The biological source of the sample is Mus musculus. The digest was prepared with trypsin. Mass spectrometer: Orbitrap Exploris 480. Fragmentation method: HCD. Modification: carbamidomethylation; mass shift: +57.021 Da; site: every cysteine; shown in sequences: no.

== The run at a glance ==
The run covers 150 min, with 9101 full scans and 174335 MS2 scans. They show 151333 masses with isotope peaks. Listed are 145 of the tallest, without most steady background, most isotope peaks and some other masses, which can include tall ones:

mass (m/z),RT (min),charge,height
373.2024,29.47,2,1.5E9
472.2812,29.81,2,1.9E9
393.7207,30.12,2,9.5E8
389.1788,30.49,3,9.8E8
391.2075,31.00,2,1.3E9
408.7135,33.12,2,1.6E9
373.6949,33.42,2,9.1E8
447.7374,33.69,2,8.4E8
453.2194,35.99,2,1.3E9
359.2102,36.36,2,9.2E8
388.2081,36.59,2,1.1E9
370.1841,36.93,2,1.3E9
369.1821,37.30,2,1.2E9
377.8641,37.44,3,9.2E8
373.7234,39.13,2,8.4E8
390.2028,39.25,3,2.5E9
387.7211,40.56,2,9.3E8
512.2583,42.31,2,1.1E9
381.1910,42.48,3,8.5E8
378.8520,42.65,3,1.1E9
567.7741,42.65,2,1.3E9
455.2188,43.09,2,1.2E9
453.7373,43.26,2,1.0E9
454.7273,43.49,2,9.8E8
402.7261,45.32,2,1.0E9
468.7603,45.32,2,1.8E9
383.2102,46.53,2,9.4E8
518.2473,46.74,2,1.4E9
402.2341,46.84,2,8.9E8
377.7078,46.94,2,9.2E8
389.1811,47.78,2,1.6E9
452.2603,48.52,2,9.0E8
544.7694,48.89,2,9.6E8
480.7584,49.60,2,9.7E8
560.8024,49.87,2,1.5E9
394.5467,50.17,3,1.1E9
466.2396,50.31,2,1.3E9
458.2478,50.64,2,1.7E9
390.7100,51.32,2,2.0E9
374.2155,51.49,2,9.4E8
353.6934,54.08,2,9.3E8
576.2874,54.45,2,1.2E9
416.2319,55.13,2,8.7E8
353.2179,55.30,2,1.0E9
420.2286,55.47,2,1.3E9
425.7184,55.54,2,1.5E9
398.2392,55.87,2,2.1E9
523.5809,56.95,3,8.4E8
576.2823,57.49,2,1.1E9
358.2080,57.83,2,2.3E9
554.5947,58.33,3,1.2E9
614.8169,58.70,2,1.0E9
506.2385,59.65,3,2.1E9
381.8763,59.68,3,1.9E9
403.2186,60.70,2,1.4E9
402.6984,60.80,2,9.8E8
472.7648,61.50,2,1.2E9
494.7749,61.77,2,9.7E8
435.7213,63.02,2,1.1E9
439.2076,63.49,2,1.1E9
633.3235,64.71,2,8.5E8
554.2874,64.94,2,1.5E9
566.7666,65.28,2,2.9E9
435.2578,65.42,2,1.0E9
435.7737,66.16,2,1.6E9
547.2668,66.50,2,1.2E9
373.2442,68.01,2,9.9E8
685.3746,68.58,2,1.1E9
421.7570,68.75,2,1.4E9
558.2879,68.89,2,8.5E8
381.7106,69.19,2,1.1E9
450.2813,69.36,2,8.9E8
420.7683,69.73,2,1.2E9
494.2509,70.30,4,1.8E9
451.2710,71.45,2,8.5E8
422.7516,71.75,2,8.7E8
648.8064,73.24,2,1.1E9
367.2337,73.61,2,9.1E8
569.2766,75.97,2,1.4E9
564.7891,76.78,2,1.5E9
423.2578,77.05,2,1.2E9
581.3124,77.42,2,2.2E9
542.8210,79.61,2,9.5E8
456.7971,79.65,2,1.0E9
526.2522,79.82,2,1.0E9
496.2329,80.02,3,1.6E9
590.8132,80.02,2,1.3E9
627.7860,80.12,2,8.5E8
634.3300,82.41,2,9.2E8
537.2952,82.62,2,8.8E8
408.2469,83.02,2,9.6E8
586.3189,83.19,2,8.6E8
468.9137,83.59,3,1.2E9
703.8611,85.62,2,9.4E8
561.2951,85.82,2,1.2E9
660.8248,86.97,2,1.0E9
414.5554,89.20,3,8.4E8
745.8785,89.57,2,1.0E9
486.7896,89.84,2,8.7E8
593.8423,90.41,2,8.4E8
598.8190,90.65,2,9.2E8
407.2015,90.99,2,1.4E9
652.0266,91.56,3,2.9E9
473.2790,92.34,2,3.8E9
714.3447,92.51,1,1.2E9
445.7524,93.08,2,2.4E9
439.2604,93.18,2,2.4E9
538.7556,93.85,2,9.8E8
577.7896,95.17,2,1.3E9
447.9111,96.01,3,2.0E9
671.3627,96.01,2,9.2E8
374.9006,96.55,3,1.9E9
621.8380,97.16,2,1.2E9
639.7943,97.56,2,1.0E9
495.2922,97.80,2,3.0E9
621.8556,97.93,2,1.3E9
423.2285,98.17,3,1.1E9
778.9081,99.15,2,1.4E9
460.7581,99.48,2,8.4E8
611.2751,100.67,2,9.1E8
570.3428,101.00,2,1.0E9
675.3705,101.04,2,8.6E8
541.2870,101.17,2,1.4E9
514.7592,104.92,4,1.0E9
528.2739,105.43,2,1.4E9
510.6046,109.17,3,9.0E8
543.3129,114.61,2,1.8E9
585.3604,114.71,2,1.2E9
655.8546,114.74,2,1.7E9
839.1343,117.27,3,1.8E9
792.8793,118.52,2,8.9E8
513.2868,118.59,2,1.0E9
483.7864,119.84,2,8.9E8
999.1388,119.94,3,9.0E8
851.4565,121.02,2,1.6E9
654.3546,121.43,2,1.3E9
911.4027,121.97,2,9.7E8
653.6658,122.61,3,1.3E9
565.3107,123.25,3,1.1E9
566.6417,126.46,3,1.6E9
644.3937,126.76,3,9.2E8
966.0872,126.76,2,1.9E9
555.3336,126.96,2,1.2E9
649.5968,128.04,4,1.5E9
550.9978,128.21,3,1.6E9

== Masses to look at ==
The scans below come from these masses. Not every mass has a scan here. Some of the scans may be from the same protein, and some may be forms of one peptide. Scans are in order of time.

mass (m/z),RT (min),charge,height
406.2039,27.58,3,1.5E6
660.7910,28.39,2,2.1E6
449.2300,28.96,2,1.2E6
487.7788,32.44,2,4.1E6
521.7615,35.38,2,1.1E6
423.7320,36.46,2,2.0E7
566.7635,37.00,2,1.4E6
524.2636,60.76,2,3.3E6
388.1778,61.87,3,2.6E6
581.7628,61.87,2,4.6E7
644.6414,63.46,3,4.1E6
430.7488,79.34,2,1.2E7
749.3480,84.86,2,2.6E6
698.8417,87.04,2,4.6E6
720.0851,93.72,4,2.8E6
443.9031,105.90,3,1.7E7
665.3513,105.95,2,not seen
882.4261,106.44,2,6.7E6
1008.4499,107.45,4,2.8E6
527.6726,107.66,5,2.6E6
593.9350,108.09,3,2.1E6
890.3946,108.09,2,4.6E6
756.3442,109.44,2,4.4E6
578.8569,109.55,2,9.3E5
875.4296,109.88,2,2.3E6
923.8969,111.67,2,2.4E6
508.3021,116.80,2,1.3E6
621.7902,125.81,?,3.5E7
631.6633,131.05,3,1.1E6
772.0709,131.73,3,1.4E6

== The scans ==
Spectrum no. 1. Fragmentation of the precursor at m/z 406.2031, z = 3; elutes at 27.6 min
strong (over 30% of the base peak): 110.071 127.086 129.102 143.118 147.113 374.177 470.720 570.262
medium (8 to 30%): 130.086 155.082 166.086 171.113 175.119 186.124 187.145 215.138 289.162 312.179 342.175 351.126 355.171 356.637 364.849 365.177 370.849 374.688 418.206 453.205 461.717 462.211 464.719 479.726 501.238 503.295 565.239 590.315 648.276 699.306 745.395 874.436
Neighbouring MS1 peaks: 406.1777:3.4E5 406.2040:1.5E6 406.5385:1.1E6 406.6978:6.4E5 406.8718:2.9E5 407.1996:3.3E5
Candidate sequences: {"GPSTENQEAKR": "99%"}
Source protein: Golgi-specific brefeldin A-resistance guanine nucleotide exchange factor 1 (Gbf1, Q6DFZ1)
Assigned peaks:
127.086,a2
155.082,b2
175.119,y1
503.295,y4
745.395,y6
874.436,y7

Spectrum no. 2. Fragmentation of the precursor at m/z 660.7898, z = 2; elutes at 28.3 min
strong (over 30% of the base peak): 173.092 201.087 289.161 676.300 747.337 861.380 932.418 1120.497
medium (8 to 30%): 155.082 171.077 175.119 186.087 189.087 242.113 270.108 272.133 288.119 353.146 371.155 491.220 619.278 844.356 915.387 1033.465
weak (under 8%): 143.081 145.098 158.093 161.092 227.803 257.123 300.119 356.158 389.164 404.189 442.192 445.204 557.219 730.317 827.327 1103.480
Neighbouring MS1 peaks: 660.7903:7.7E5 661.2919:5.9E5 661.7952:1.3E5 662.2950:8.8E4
Candidate sequences: {"AESTANAGQSDNR": "99%"}
Source protein: Ankyrin repeat domain-containing protein 17 (Ankrd17, Q99NH0)
Assigned peaks:
158.093,y1-NH3
161.092,internal ST-CO
171.077,internal ST-H2O
173.092,a2
175.119,y1
186.087,internal AN
189.087,internal ST
201.087,b2
257.123,internal ANA
270.108,b3-H2O
272.133,y2-NH3
288.119,b3
289.161,y2
371.155,b4-H2O
389.164,b4
404.189,y3
442.192,b5-H2O
491.220,y4
557.219,b6-NH3
619.278,y5
676.300,y6
730.317,y7-NH3
747.337,y7
844.356,y8-NH3
861.380,y8
915.387,y9-NH3
932.418,y9
1033.465,y10
1103.480,y11-NH3
1120.497,y11

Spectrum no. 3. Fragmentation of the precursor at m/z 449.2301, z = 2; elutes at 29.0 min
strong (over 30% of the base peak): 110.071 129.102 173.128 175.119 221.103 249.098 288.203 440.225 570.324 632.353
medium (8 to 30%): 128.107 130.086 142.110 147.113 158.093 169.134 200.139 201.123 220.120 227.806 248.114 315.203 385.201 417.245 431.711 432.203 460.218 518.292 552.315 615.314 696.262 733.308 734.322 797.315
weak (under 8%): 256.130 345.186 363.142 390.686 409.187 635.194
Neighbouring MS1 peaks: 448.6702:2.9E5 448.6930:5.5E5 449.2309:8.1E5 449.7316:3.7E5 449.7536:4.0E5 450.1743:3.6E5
Candidate sequences: {"QHNTEIR": "99%"}
Source protein: FK506-binding protein 15 (Fkbp15, Q6P9Q6)
Assigned peaks:
110.071,immonium H
158.093,y1-NH3
175.119,y1
248.114,b2-H2O
249.098,b2-NH3
288.203,y2
363.142,b3-NH3
385.201,y6^2+
417.245,y3
440.225,p-H2O^2+
518.292,y4
615.314,y5-NH3

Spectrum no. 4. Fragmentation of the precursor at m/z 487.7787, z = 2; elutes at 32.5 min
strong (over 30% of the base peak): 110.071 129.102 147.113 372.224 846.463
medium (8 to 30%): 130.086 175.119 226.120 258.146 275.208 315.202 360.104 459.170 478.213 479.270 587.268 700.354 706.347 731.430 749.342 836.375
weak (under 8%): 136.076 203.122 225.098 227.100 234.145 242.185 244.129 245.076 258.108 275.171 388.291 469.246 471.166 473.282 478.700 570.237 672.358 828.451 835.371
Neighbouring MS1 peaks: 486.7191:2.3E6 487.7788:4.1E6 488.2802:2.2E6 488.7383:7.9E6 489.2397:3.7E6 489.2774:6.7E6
Candidate sequences: {"KDEDVLKK": "99%"}
Source protein: ATP-dependent RNA helicase DDX39A (Ddx39a, Q8VDW0)
Assigned peaks:
129.102,y1-H2O
130.086,y1-NH3
147.113,y1
226.120,b2-H2O
227.100,b2-NH3
244.129,b2
275.208,y2
360.104,internal DED
388.291,y3
459.170,internal DEDV
471.166,b4-NH3
479.270,p-NH3^2+
570.237,b5-NH3
587.268,b5
672.358,a6
700.354,b6
731.430,y6
828.451,b7
846.463,y7

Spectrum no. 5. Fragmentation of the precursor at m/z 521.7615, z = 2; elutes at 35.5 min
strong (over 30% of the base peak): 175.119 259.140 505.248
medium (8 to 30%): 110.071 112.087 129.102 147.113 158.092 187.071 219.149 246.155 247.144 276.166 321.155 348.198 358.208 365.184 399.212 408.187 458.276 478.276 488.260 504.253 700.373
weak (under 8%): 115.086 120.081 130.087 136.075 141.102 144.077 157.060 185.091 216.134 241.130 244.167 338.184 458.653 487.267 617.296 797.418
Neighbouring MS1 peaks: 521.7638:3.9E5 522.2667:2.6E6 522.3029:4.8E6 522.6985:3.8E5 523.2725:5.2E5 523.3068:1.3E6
Candidate sequences: {"SSAPAEAANPK": "90%"}
Source protein: Coiled-coil domain-containing protein 186 (Ccdc186, Q8C9S4)
Assigned peaks:
129.102,y1-H2O
130.087,y1-NH3
147.113,y1
157.060,b2-H2O
244.167,y2
358.208,y3
399.212,y8^2+
700.373,y7
797.418,y8

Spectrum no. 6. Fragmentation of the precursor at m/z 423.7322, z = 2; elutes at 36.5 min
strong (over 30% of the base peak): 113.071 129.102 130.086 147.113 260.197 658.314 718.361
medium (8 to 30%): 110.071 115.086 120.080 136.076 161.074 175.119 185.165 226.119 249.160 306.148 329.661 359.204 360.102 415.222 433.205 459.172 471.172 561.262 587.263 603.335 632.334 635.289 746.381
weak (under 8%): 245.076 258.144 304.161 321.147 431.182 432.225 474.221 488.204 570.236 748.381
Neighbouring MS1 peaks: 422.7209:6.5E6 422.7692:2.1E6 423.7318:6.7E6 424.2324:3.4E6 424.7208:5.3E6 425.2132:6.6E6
Compared with scan 4, the neutral mass is about 128.09 Da lighter. Shared peaks include scan 4's b5 and y1. Shifted by that mass: that scan's y3 to 260.197 (y2 here), y6 to 603.335 (y5 here), y7 to 718.361 (y6 here).
Candidate sequences: {"KDEDVLK": "99%"}
Source protein: ATP-dependent RNA helicase DDX39A (Ddx39a, Q8VDW0)
Assigned peaks:
129.102,y1-H2O
130.086,y1-NH3
147.113,y1
226.119,b2-H2O
260.197,y2
360.102,internal DED
415.222,p-NH3^2+
459.172,internal DEDV
471.172,b4-NH3
570.236,b5-NH3
587.263,b5
603.335,y5
718.361,y6

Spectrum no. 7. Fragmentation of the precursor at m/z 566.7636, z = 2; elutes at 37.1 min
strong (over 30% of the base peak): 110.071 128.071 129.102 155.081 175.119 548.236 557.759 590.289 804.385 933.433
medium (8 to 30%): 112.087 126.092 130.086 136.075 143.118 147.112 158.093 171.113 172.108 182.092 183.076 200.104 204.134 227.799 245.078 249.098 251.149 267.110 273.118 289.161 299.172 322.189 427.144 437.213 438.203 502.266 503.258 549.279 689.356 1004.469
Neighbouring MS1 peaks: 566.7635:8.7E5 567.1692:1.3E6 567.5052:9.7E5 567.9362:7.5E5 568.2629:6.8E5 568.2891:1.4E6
Candidate sequences: {"QAEDVSSSGPR": "99%"}
Source protein: FK506-binding protein 15 (Fkbp15, Q6P9Q6)
Assigned peaks:
112.087,immonium R-NH3
155.081,internal GP
158.093,y1-NH3
172.108,a2
175.119,y1
182.092,b2-H2O
183.076,b2-NH3
200.104,b2
245.078,internal ED
427.144,b4-NH3
503.258,y5
557.759,p-H2O^2+
590.289,y6
689.356,y7
804.385,y8
933.433,y9
1004.469,y10

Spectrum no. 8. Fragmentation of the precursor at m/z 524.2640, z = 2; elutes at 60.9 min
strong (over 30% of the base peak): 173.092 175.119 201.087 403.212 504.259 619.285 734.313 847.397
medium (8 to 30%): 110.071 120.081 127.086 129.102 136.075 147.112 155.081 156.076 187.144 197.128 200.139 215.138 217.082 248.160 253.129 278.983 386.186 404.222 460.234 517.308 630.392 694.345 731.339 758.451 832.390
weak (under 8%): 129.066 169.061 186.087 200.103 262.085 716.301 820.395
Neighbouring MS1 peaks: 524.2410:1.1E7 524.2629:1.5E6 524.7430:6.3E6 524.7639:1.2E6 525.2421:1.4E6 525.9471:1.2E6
Candidate sequences: {"CEQLLASAR": "90%"}
Source protein: FK506-binding protein 15 (Fkbp15, Q6P9Q6)
Assigned peaks:
175.119,y1
262.085,a2
404.222,y4
517.308,y5
630.392,y6
758.451,y7
Apparently also in the isolation window: AELDDTPMR (2+, m/z 524.24): b2 201.087, y3 403.212, y4 504.259, y5 619.285, y6 734.313, y7 847.397

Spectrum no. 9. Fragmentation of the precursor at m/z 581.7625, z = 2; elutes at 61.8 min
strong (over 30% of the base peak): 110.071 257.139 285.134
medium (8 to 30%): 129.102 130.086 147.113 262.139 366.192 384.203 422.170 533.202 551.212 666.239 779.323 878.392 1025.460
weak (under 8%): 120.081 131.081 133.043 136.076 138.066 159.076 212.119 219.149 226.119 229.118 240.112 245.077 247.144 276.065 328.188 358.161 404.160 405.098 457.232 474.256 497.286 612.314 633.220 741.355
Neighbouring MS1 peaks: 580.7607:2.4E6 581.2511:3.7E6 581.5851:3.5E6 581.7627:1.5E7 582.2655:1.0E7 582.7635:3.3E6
Candidate sequences: {"HFVLDECDK": "99%"}
Source protein: ATP-dependent RNA helicase DDX39A (Ddx39a, Q8VDW0)
Assigned peaks:
110.071,immonium H
120.081,immonium F
129.102,y1-H2O
130.086,y1-NH3
133.043,immonium C(cam)
147.113,y1
219.149,internal FV-CO
229.118,internal LD
245.077,internal DE
247.144,internal FV
257.139,a2
262.139,y2
276.065,internal CD
285.134,b2
328.188,internal VLD
358.161,internal LDE
366.192,b3-H2O
384.203,b3
404.160,y3-H2O
422.170,y3
457.232,internal VLDE
497.286,b4
533.202,y4-H2O
551.212,y4
612.314,b5
666.239,y5
741.355,b6
779.323,y6
878.392,y7
1025.460,y8

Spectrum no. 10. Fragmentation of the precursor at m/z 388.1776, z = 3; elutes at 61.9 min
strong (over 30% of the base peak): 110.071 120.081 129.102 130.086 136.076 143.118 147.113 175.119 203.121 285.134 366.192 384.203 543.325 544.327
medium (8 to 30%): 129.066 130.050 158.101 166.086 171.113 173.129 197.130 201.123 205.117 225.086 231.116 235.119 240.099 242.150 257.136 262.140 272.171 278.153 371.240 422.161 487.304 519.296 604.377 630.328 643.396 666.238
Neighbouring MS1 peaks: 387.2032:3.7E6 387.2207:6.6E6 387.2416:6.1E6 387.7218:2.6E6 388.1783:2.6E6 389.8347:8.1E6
Same neutral mass as scan 9, in a different charge state and at about the same time. Recurring here: that scan's b2, b3, y1, y2 and y5.
Candidate sequences: {"HFVLDECDK": "99%"}
Source protein: ATP-dependent RNA helicase DDX39A (Ddx39a, Q8VDW0)
Assigned peaks:
110.071,immonium H
120.081,immonium F
129.102,y1-H2O
130.086,y1-NH3
147.113,y1
262.140,y2
285.134,b2
366.192,b3-H2O
384.203,b3
666.238,y5

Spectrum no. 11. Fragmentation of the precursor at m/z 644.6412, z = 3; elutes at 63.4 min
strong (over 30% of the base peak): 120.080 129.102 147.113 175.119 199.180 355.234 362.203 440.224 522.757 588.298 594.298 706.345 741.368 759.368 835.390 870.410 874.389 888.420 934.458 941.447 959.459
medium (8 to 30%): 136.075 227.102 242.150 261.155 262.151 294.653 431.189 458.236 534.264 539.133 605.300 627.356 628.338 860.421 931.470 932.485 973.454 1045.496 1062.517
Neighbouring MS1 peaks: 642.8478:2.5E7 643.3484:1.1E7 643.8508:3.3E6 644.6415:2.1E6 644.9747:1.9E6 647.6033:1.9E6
Candidate sequences: {"ETARPGFEAVDGNPETNK": "99%"}
Source protein: Golgi-specific brefeldin A-resistance guanine nucleotide exchange factor 1 (Gbf1, Q6DFZ1)
Assigned peaks:
120.080,immonium F
129.102,y1-H2O
147.113,y1
227.102,internal PE
261.155,y2
294.653,y5^2+
362.203,y3
431.189,internal PGFE
440.224,b4-H2O
458.236,b4
588.298,y5
594.298,b6-H2O
741.368,b7-H2O
860.421,a8
870.410,b8-H2O
874.389,y8
888.420,b8
941.447,b9-H2O
959.459,b9
973.454,y9

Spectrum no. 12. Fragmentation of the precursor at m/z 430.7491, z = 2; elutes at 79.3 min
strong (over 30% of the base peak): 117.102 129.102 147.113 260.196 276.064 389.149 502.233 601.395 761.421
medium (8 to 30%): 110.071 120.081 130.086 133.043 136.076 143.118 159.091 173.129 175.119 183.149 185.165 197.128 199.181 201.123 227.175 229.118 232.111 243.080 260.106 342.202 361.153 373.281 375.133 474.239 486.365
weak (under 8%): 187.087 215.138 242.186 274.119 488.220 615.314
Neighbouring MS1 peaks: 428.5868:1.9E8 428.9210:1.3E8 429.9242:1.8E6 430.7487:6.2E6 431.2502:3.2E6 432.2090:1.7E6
Candidate sequences: {"VCDLLLK": "99%"}
Source protein: Ankyrin repeat domain-containing protein 17 (Ankrd17, Q99NH0)
Assigned peaks:
129.102,y1-H2O
130.086,y1-NH3
133.043,immonium C(cam)
147.113,y1
232.111,a2
242.186,y2-H2O
260.106,b2
260.196,y2
342.202,internal DLL
373.281,y3
375.133,b3
389.149,internal CDL
486.365,y4
488.220,b4
502.233,internal CDLL
601.395,y5
761.421,y6

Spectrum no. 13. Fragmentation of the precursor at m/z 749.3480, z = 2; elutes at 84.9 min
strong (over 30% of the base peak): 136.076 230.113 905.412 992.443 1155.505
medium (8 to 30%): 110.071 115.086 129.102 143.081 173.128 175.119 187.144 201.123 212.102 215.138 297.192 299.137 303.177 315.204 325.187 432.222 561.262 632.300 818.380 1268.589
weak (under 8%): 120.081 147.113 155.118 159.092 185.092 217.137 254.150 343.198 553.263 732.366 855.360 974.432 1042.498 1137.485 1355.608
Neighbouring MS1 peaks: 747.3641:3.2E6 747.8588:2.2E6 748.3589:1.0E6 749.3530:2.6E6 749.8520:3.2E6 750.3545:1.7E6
Candidate sequences: {"AASIYSSWAEEQR": "99%"}
Source protein: Golgi-specific brefeldin A-resistance guanine nucleotide exchange factor 1 (Gbf1, Q6DFZ1)
Assigned peaks:
115.086,a2
136.076,immonium Y
143.081,b2
159.092,immonium W
173.128,internal SI-CO
175.119,y1
201.123,internal SI
212.102,b3-H2O
230.113,b3
303.177,y2
315.204,a4
325.187,b4-H2O
343.198,b4
432.222,y3
561.262,y4
632.300,y5
818.380,y6
905.412,y7
974.432,y8-H2O
992.443,y8
1137.485,y9-H2O
1155.505,y9
1268.589,y10

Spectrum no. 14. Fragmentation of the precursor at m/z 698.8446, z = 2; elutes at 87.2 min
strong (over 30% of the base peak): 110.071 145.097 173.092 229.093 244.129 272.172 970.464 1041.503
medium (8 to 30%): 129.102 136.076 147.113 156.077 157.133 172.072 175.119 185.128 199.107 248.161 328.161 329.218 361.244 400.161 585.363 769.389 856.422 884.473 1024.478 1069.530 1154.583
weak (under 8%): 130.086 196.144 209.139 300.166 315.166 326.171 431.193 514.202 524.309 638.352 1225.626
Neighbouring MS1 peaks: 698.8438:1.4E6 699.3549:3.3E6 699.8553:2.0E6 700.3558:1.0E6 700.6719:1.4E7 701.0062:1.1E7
Candidate sequences: {"NGGVVTTAFYDPR": "99%"}
Source protein: Large ribosomal subunit protein uL15m (Mrpl15, Q9CPR5)
Assigned peaks:
136.076,immonium Y
172.072,b2
175.119,y1
229.093,b3
272.172,y2
300.166,a4
328.161,b4
970.464,y8
1069.530,y9
1225.626,y11
Apparently also in the isolation window: TAAIANSMNYLTK (2+, m/z 699.36): y1 147.113, b2 173.092, b3 244.129, y2 248.161, y3 361.244, y4 524.309, y5 638.352, y6 769.389, y7 856.422, y9 1041.503, y10 1154.583

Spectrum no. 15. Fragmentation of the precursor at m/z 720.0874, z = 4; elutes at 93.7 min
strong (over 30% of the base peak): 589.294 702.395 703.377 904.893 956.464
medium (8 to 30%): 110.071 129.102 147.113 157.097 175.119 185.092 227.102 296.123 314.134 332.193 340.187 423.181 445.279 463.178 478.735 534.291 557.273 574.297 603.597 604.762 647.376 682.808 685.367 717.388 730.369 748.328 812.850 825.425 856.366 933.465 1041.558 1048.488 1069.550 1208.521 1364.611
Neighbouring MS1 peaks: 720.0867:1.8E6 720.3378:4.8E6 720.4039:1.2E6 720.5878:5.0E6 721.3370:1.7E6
Candidate sequences: {"MPGHPPLPEIPSEMGVCDSEKPESTR": "99%"}
Source protein: Golgi-specific brefeldin A-resistance guanine nucleotide exchange factor 1 (Gbf1, Q6DFZ1)
Assigned peaks:
110.071,immonium H
129.102,internal GV-CO
157.097,internal GV
175.119,y1
185.092,internal PS
227.102,internal PE
296.123,internal PSE-H2O
314.134,internal PSE
340.187,internal LPE
423.181,b4
478.735,b9^2+
534.291,internal PPLPE
589.294,y5
603.597,y16^3+
604.762,y10^2+
647.376,internal PPLPEI
682.808,y12^2+
717.388,y6
730.369,b7
748.328,y13^2+
812.850,y14^2+
856.366,y15^2+
904.893,y16^2+
933.465,y8
956.464,b9
1041.558,a10
1048.488,y9
1069.550,b10
1208.521,y10
1364.611,y12

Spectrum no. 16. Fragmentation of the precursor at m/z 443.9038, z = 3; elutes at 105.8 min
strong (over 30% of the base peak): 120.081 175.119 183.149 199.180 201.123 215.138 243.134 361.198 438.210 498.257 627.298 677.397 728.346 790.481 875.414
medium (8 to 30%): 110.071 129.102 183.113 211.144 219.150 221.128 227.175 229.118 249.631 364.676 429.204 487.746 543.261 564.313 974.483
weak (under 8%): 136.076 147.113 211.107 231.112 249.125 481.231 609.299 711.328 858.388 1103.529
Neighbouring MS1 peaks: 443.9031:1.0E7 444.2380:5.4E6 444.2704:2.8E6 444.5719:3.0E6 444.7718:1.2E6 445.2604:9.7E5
Candidate sequences: {"LLEVFTEHWR": "99%"}
Source protein: Golgi-specific brefeldin A-resistance guanine nucleotide exchange factor 1 (Gbf1, Q6DFZ1)
Assigned peaks:
110.071,immonium H
120.081,immonium F
175.119,y1
199.180,a2
201.123,internal EV-CO
211.107,internal EV-H2O
215.138,internal LE-CO
221.128,internal FT-CO
227.175,b2
229.118,internal EV
231.112,internal FT-H2O
243.134,internal LE
249.125,internal FT
249.631,y3^2+
361.198,y2
364.676,y5^2+
429.204,y6-H2O^2+
438.210,y6^2+
481.231,y3-NH3
487.746,y7^2+
498.257,y3
543.261,y8-H2O^2+
627.298,y4
728.346,y5
858.388,y6-NH3
875.414,y6
974.483,y7
1103.529,y8

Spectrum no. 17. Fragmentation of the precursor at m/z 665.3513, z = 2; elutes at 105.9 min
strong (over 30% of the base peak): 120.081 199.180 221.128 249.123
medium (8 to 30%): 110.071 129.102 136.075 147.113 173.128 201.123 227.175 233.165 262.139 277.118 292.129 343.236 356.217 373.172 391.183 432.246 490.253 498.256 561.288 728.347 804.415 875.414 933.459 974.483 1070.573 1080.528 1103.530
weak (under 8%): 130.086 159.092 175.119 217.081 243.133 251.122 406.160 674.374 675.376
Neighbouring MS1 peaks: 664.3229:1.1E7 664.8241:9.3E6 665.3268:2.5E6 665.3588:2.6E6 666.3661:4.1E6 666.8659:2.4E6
Same neutral mass as scan 16, at another charge and at about the same time. The peaks in common include scan 16's b2, y1, y3, y5, y6, y7 and y8.
Candidate sequences: {"LLEVFTEHWR": "99%"}
Source protein: Golgi-specific brefeldin A-resistance guanine nucleotide exchange factor 1 (Gbf1, Q6DFZ1)
Assigned peaks:
110.071,immonium H
120.081,immonium F
159.092,immonium W
175.119,y1
199.180,a2
227.175,b2
356.217,b3
498.256,y3
728.347,y5
875.414,y6
974.483,y7
1103.530,y8
Apparently also in the isolation window: TFFEELAVEDK (2+, m/z 664.32): y1 147.113, b2 249.123, y2 262.139, y3 391.183, y4 490.253, y5 561.288, y6 674.374

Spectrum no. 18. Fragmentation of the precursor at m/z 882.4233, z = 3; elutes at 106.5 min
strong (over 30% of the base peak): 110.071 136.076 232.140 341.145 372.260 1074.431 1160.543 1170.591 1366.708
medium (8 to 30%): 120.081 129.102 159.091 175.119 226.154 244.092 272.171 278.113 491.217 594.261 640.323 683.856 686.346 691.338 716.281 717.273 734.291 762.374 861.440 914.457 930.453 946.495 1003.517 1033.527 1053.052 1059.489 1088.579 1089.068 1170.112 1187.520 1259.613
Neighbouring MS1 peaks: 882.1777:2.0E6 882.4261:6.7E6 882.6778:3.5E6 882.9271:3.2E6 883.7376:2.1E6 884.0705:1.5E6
Candidate sequences: unassigned

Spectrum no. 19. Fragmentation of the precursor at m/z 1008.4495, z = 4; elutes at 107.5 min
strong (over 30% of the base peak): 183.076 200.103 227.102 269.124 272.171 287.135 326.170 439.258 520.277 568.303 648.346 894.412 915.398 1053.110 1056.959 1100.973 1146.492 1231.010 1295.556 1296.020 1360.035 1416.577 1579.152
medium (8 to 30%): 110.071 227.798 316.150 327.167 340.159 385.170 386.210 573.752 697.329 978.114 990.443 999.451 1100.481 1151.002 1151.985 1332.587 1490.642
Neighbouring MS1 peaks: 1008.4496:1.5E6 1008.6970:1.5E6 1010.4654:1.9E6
Candidate sequences: {"AQSASVESIPEVLEECTSPADHSDSASVHDMDYVNPR selected as M+1": "99%"}
Source protein: Golgi-specific brefeldin A-resistance guanine nucleotide exchange factor 1 (Gbf1, Q6DFZ1)
Assigned peaks:
110.071,immonium H
183.076,b2-NH3
200.103,b2
227.102,internal PE
269.124,b3-H2O
272.171,y2
287.135,b3
316.150,internal SVE
326.170,internal PEV
340.159,b4-H2O
386.210,y3
573.752,y9^2+
648.346,y5
894.412,y7
915.398,y16^2+
990.443,y36^4+
1053.110,y28^3+
1056.959,y19^2+
1100.481,y20^2+
1146.492,y9
1151.002,y21^2+
1231.010,y22^2+
1295.556,y23^2+
1332.587,y11
1360.035,y24^2+
1416.577,y25^2+
1490.642,y13
1579.152,y28^2+

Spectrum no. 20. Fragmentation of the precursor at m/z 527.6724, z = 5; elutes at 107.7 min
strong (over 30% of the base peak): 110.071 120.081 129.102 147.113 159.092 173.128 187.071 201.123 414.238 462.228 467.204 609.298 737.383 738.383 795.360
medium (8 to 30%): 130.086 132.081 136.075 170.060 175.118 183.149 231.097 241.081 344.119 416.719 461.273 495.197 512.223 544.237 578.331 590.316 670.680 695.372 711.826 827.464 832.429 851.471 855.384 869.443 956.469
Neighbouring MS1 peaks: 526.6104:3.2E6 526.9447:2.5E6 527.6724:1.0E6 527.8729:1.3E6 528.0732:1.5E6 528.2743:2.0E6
Candidate sequences: {"WSTHIPLDEERDPLLHSFSNLK": "90%"}
Source protein: Golgi-specific brefeldin A-resistance guanine nucleotide exchange factor 1 (Gbf1, Q6DFZ1)
Assigned peaks:
110.071,immonium H
120.081,immonium F
129.102,y1-H2O
130.086,y1-NH3
147.113,y1
159.092,immonium W
416.719,y7^2+
461.273,y4
512.223,b4
578.331,y10^2+
670.680,y17^3+
695.372,y6
832.429,y7

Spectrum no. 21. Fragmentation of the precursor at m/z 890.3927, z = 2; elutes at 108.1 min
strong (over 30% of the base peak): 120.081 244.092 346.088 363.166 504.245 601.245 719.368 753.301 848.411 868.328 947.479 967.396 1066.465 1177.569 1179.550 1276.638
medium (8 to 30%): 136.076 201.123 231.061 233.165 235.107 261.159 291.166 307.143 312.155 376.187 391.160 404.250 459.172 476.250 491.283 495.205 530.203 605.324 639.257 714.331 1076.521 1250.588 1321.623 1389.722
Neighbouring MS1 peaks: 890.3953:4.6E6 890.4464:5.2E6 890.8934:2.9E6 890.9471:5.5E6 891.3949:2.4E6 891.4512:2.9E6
Candidate sequences: {"DDDIAALVVDNGSGMCK": "99%"}
Source protein: Actin, cytoplasmic 1 (Actb, P60710)
Assigned peaks:
231.061,b2
307.143,y2
346.088,b3
459.172,b4
495.205,y4
601.245,b6
639.257,y6
714.331,b7
753.301,y7
868.328,y8
967.396,y9
1066.465,y10
1179.550,y11
1250.588,y12
1321.623,y13
Apparently also in the isolation window: GADFLVTEVENGGSLGSK (2+, m/z 890.44): b3 244.092, y3 291.166, b4 391.160, y4 404.250, y5 491.283, b5 504.245, y7 605.324, y8 719.368, y9 848.411, y10 947.479, y11 1076.521, y12 1177.569, y13 1276.638, y14 1389.722

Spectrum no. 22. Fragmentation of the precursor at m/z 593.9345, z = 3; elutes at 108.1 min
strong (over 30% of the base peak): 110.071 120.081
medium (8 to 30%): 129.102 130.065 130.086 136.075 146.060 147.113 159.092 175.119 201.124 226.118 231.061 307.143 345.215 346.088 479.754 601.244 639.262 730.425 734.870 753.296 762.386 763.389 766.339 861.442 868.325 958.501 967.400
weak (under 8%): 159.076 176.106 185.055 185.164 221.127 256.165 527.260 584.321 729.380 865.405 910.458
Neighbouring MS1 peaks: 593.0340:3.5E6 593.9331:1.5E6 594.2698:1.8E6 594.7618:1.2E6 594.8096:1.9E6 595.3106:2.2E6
Same neutral mass as scan 21, in a different charge state and at about the same time. The peaks in common include that scan's b2, b3, b6, y2, y6, y7, y8 and y9.
Candidate sequences: {"DDDIAALVVDNGSGMCK": "99%"}
Source protein: Actin, cytoplasmic 1 (Actb, P60710)
Assigned peaks:
129.102,y1-H2O
130.086,y1-NH3
147.113,y1
231.061,b2
256.165,internal IAA
307.143,y2
346.088,b3
601.244,b6
639.262,y6
753.296,y7
868.325,y8
967.400,y9

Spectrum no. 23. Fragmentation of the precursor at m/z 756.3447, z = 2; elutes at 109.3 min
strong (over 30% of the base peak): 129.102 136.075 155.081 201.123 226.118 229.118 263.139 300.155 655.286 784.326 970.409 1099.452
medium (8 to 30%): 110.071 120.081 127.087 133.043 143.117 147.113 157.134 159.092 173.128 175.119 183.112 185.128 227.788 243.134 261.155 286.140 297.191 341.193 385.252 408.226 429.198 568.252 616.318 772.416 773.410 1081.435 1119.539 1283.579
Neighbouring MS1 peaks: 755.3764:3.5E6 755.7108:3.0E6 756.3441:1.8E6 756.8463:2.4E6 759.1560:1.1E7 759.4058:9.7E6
Candidate sequences: {"LDALEWESCFNK": "99%"}
Source protein: Golgi-specific brefeldin A-resistance guanine nucleotide exchange factor 1 (Gbf1, Q6DFZ1)
Assigned peaks:
120.081,immonium F
129.102,y1-H2O
133.043,immonium C(cam)
147.113,y1
157.134,internal AL-CO
159.092,immonium W
185.128,internal AL
201.123,a2
229.118,b2
243.134,internal LE
261.155,y2
300.155,b3
408.226,y3
429.198,internal DALE
568.252,y4
655.286,y5
784.326,y6
970.409,y7
1081.435,y8-H2O
1099.452,y8
1283.579,y10

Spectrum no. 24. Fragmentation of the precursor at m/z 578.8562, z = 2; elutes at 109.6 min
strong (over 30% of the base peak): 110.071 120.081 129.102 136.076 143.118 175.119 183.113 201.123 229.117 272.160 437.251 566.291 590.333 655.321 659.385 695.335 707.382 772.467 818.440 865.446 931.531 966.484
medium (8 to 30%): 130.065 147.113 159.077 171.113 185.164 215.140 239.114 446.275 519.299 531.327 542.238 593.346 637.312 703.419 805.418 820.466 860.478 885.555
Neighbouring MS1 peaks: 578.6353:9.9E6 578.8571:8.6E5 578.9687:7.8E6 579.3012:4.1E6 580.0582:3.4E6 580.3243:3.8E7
Candidate sequences: no peptide assigned
Seems to contain ions of: MATHTLITGLEEYVR (3+, m/z 578.63): y1 175.119, y3 437.251, b5 542.238, y4 566.291, b6 655.321, y5 695.335, y7 865.446, y8 966.484

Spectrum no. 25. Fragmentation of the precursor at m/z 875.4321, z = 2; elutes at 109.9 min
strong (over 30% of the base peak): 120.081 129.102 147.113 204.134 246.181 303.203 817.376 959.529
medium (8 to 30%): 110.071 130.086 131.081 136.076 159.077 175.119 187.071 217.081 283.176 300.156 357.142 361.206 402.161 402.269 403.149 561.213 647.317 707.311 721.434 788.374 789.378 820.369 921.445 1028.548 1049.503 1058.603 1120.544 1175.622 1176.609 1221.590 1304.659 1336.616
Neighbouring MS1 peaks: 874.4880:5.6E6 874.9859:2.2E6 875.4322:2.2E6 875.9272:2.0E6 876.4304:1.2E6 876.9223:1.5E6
Candidate sequences: {"SATDADMVNSGWLVVGK": "90%"}
Source protein: Golgi-specific brefeldin A-resistance guanine nucleotide exchange factor 1 (Gbf1, Q6DFZ1)
Assigned peaks:
129.102,y1-H2O
130.086,y1-NH3
131.081,a2
147.113,y1
159.077,b2
204.134,y2
303.203,y3
357.142,b4-H2O
402.269,y4
561.213,b6
959.529,y9
1058.603,y10
1304.659,y12

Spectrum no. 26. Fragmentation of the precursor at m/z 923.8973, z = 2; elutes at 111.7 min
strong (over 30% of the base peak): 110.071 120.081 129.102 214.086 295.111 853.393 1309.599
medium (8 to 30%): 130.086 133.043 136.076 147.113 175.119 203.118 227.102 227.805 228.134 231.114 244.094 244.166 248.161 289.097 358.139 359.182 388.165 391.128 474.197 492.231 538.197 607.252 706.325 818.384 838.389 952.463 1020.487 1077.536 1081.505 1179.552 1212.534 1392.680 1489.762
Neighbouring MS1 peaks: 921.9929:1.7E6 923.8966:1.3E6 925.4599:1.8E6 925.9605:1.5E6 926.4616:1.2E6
Candidate sequences: {"FM(+15.99)QDPMEVFVDDETK": "99%"}
Source protein: ATP-dependent RNA helicase DDX39A (Ddx39a, Q8VDW0)
Assigned peaks:
120.081,immonium F
129.102,y1-H2O
130.086,y1-NH3
147.113,y1
231.114,b2-CH4SO
244.094,internal QD
248.161,y2
295.111,b2
391.128,internal M(+15.99)QD
474.197,b4-CH4SO
492.231,y4
538.197,b4
607.252,y5
706.325,y6
853.393,y7
952.463,y8
1081.505,y9
1212.534,y10
1309.599,y11

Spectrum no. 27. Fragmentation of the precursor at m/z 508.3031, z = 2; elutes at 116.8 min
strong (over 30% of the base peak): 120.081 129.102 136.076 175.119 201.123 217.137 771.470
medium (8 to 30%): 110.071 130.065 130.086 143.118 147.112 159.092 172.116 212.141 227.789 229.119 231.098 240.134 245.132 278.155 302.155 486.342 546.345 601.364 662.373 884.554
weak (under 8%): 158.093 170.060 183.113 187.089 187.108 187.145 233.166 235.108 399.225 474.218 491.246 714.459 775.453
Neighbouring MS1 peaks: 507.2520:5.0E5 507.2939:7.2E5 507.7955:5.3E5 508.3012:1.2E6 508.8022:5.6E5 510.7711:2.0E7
Candidate sequences: {"MLGLDLVVR": "99%"}
Source protein: Dedicator of cytokinesis protein 5 (Dock5, B2RY04)
Assigned peaks:
158.093,y1-NH3
175.119,y1
201.123,internal LD-CO
217.137,a2
229.119,internal LD
245.132,b2
302.155,b3
399.225,internal LGLD
486.342,y4
601.364,y5
714.459,y6
771.470,y7
884.554,y8

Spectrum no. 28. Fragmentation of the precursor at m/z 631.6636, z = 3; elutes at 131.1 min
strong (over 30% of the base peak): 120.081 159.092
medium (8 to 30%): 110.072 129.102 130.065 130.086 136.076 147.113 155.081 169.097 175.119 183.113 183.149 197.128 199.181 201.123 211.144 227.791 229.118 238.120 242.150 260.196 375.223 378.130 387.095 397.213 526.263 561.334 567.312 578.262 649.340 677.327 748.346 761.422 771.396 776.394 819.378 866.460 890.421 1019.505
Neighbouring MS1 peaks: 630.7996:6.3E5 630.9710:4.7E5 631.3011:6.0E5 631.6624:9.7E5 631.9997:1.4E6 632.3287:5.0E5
Candidate sequences: {"QIFFGLAPGWVVNMADK": "90%"}
Source protein: Large ribosomal subunit protein uL15m (Mrpl15, Q9CPR5)
Assigned peaks:
120.081,immonium F
129.102,y1-H2O
130.086,y1-NH3
147.113,y1
159.092,immonium W
242.150,b2
578.262,y5
677.327,y6
776.394,y7
1019.505,y9

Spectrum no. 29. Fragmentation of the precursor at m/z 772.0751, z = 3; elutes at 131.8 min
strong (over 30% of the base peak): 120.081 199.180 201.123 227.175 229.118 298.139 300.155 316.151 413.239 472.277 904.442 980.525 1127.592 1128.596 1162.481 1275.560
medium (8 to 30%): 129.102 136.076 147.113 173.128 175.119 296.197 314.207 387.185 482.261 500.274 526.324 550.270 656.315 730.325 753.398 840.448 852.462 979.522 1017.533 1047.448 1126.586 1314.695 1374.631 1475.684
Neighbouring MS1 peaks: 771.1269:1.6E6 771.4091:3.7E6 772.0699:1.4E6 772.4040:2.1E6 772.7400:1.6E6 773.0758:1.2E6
Candidate sequences: {"LLSLDALLTVIDSTESHCQAK": "90%"}
Source protein: Golgi-specific brefeldin A-resistance guanine nucleotide exchange factor 1 (Gbf1, Q6DFZ1)
Assigned peaks:
129.102,y1-H2O
147.113,y1
199.180,a2
201.123,y2-NH3
227.175,b2
296.197,b3-H2O
298.139,internal SLD-H2O
300.155,internal LDA
314.207,b3
316.151,internal SLD
387.185,internal SLDA
413.239,internal LDAL
730.325,y6
1047.448,y9
1162.481,y10
1275.560,y11
1374.631,y12
1475.684,y13

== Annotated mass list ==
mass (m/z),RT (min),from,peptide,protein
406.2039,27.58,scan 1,GPSTENQEAKR,Gbf1
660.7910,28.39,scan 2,AESTANAGQSDNR,Ankrd17
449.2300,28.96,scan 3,QHNTEIR,Fkbp15
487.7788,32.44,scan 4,KDEDVLKK,Ddx39a
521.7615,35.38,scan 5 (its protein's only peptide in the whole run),SSAPAEAANPK,Ccdc186 (rests on one peptide)
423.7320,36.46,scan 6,KDEDVLK,Ddx39a
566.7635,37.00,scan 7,QAEDVSSSGPR,Fkbp15
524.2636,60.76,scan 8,CEQLLASAR,Fkbp15
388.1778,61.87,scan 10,HFVLDECDK,Ddx39a
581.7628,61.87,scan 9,HFVLDECDK,Ddx39a
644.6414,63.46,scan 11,ETARPGFEAVDGNPETNK,Gbf1
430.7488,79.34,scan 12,VCDLLLK,Ankrd17
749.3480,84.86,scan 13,AASIYSSWAEEQR,Gbf1
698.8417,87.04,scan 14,NGGVVTTAFYDPR,Mrpl15
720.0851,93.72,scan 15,MPGHPPLPEIPSEMGVCDSEKPESTR,Gbf1
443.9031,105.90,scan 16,LLEVFTEHWR,Gbf1
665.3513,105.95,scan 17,LLEVFTEHWR,Gbf1
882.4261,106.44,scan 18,no label,-
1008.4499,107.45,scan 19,AQSASVESIPEVLEECTSPADHSDSASVHDMDYVNPR selected as M+1,Gbf1
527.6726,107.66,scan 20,WSTHIPLDEERDPLLHSFSNLK,Gbf1
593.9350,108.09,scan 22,DDDIAALVVDNGSGMCK,Actb
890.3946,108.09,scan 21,DDDIAALVVDNGSGMCK,Actb
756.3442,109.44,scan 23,LDALEWESCFNK,Gbf1
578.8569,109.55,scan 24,no label,-
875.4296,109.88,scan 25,SATDADMVNSGWLVVGK,Gbf1
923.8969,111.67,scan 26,FM(+15.99)QDPMEVFVDDETK,Ddx39a
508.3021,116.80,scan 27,MLGLDLVVR,Dock5
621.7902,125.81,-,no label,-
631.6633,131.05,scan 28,QIFFGLAPGWVVNMADK,Mrpl15
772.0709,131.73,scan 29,LLSLDALLTVIDSTESHCQAK,Gbf1

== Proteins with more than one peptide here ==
- Scans 1, 11, 13, 15, 16, 17, 19, 20, 23, 25 and 29: 10 peptides of Golgi-specific brefeldin A-resistance guanine nucleotide exchange factor 1 (Gbf1, Q6DFZ1). These scans cover residues 26-47, 345-381, 575-595, 607-624, 801-810, 1095-1105, 1335-1351, 1511-1523, 1582-1593 and 1752-1777 of its 1861 residues.
- Scans 2 and 12: 2 peptides of Ankyrin repeat domain-containing protein 17 (Ankrd17, Q99NH0). These scans cover residues 49-55 and 220-232 of its 2603 residues.
- Scans 3, 7 and 8: 3 peptides of FK506-binding protein 15 (Fkbp15, Q6P9Q6). These scans cover residues 512-518, 807-815 and 1120-1130 of its 1216 residues.
- Scans 4, 6, 9, 10 and 26: 4 peptides of ATP-dependent RNA helicase DDX39A (Ddx39a, Q8VDW0). These scans cover residues 155-162, 191-199 and 241-255 of its 427 residues.
- Scans 14 and 28: 2 peptides of Large ribosomal subunit protein uL15m (Mrpl15, Q9CPR5). These scans cover residues 169-181 and 263-279 of its 295 residues.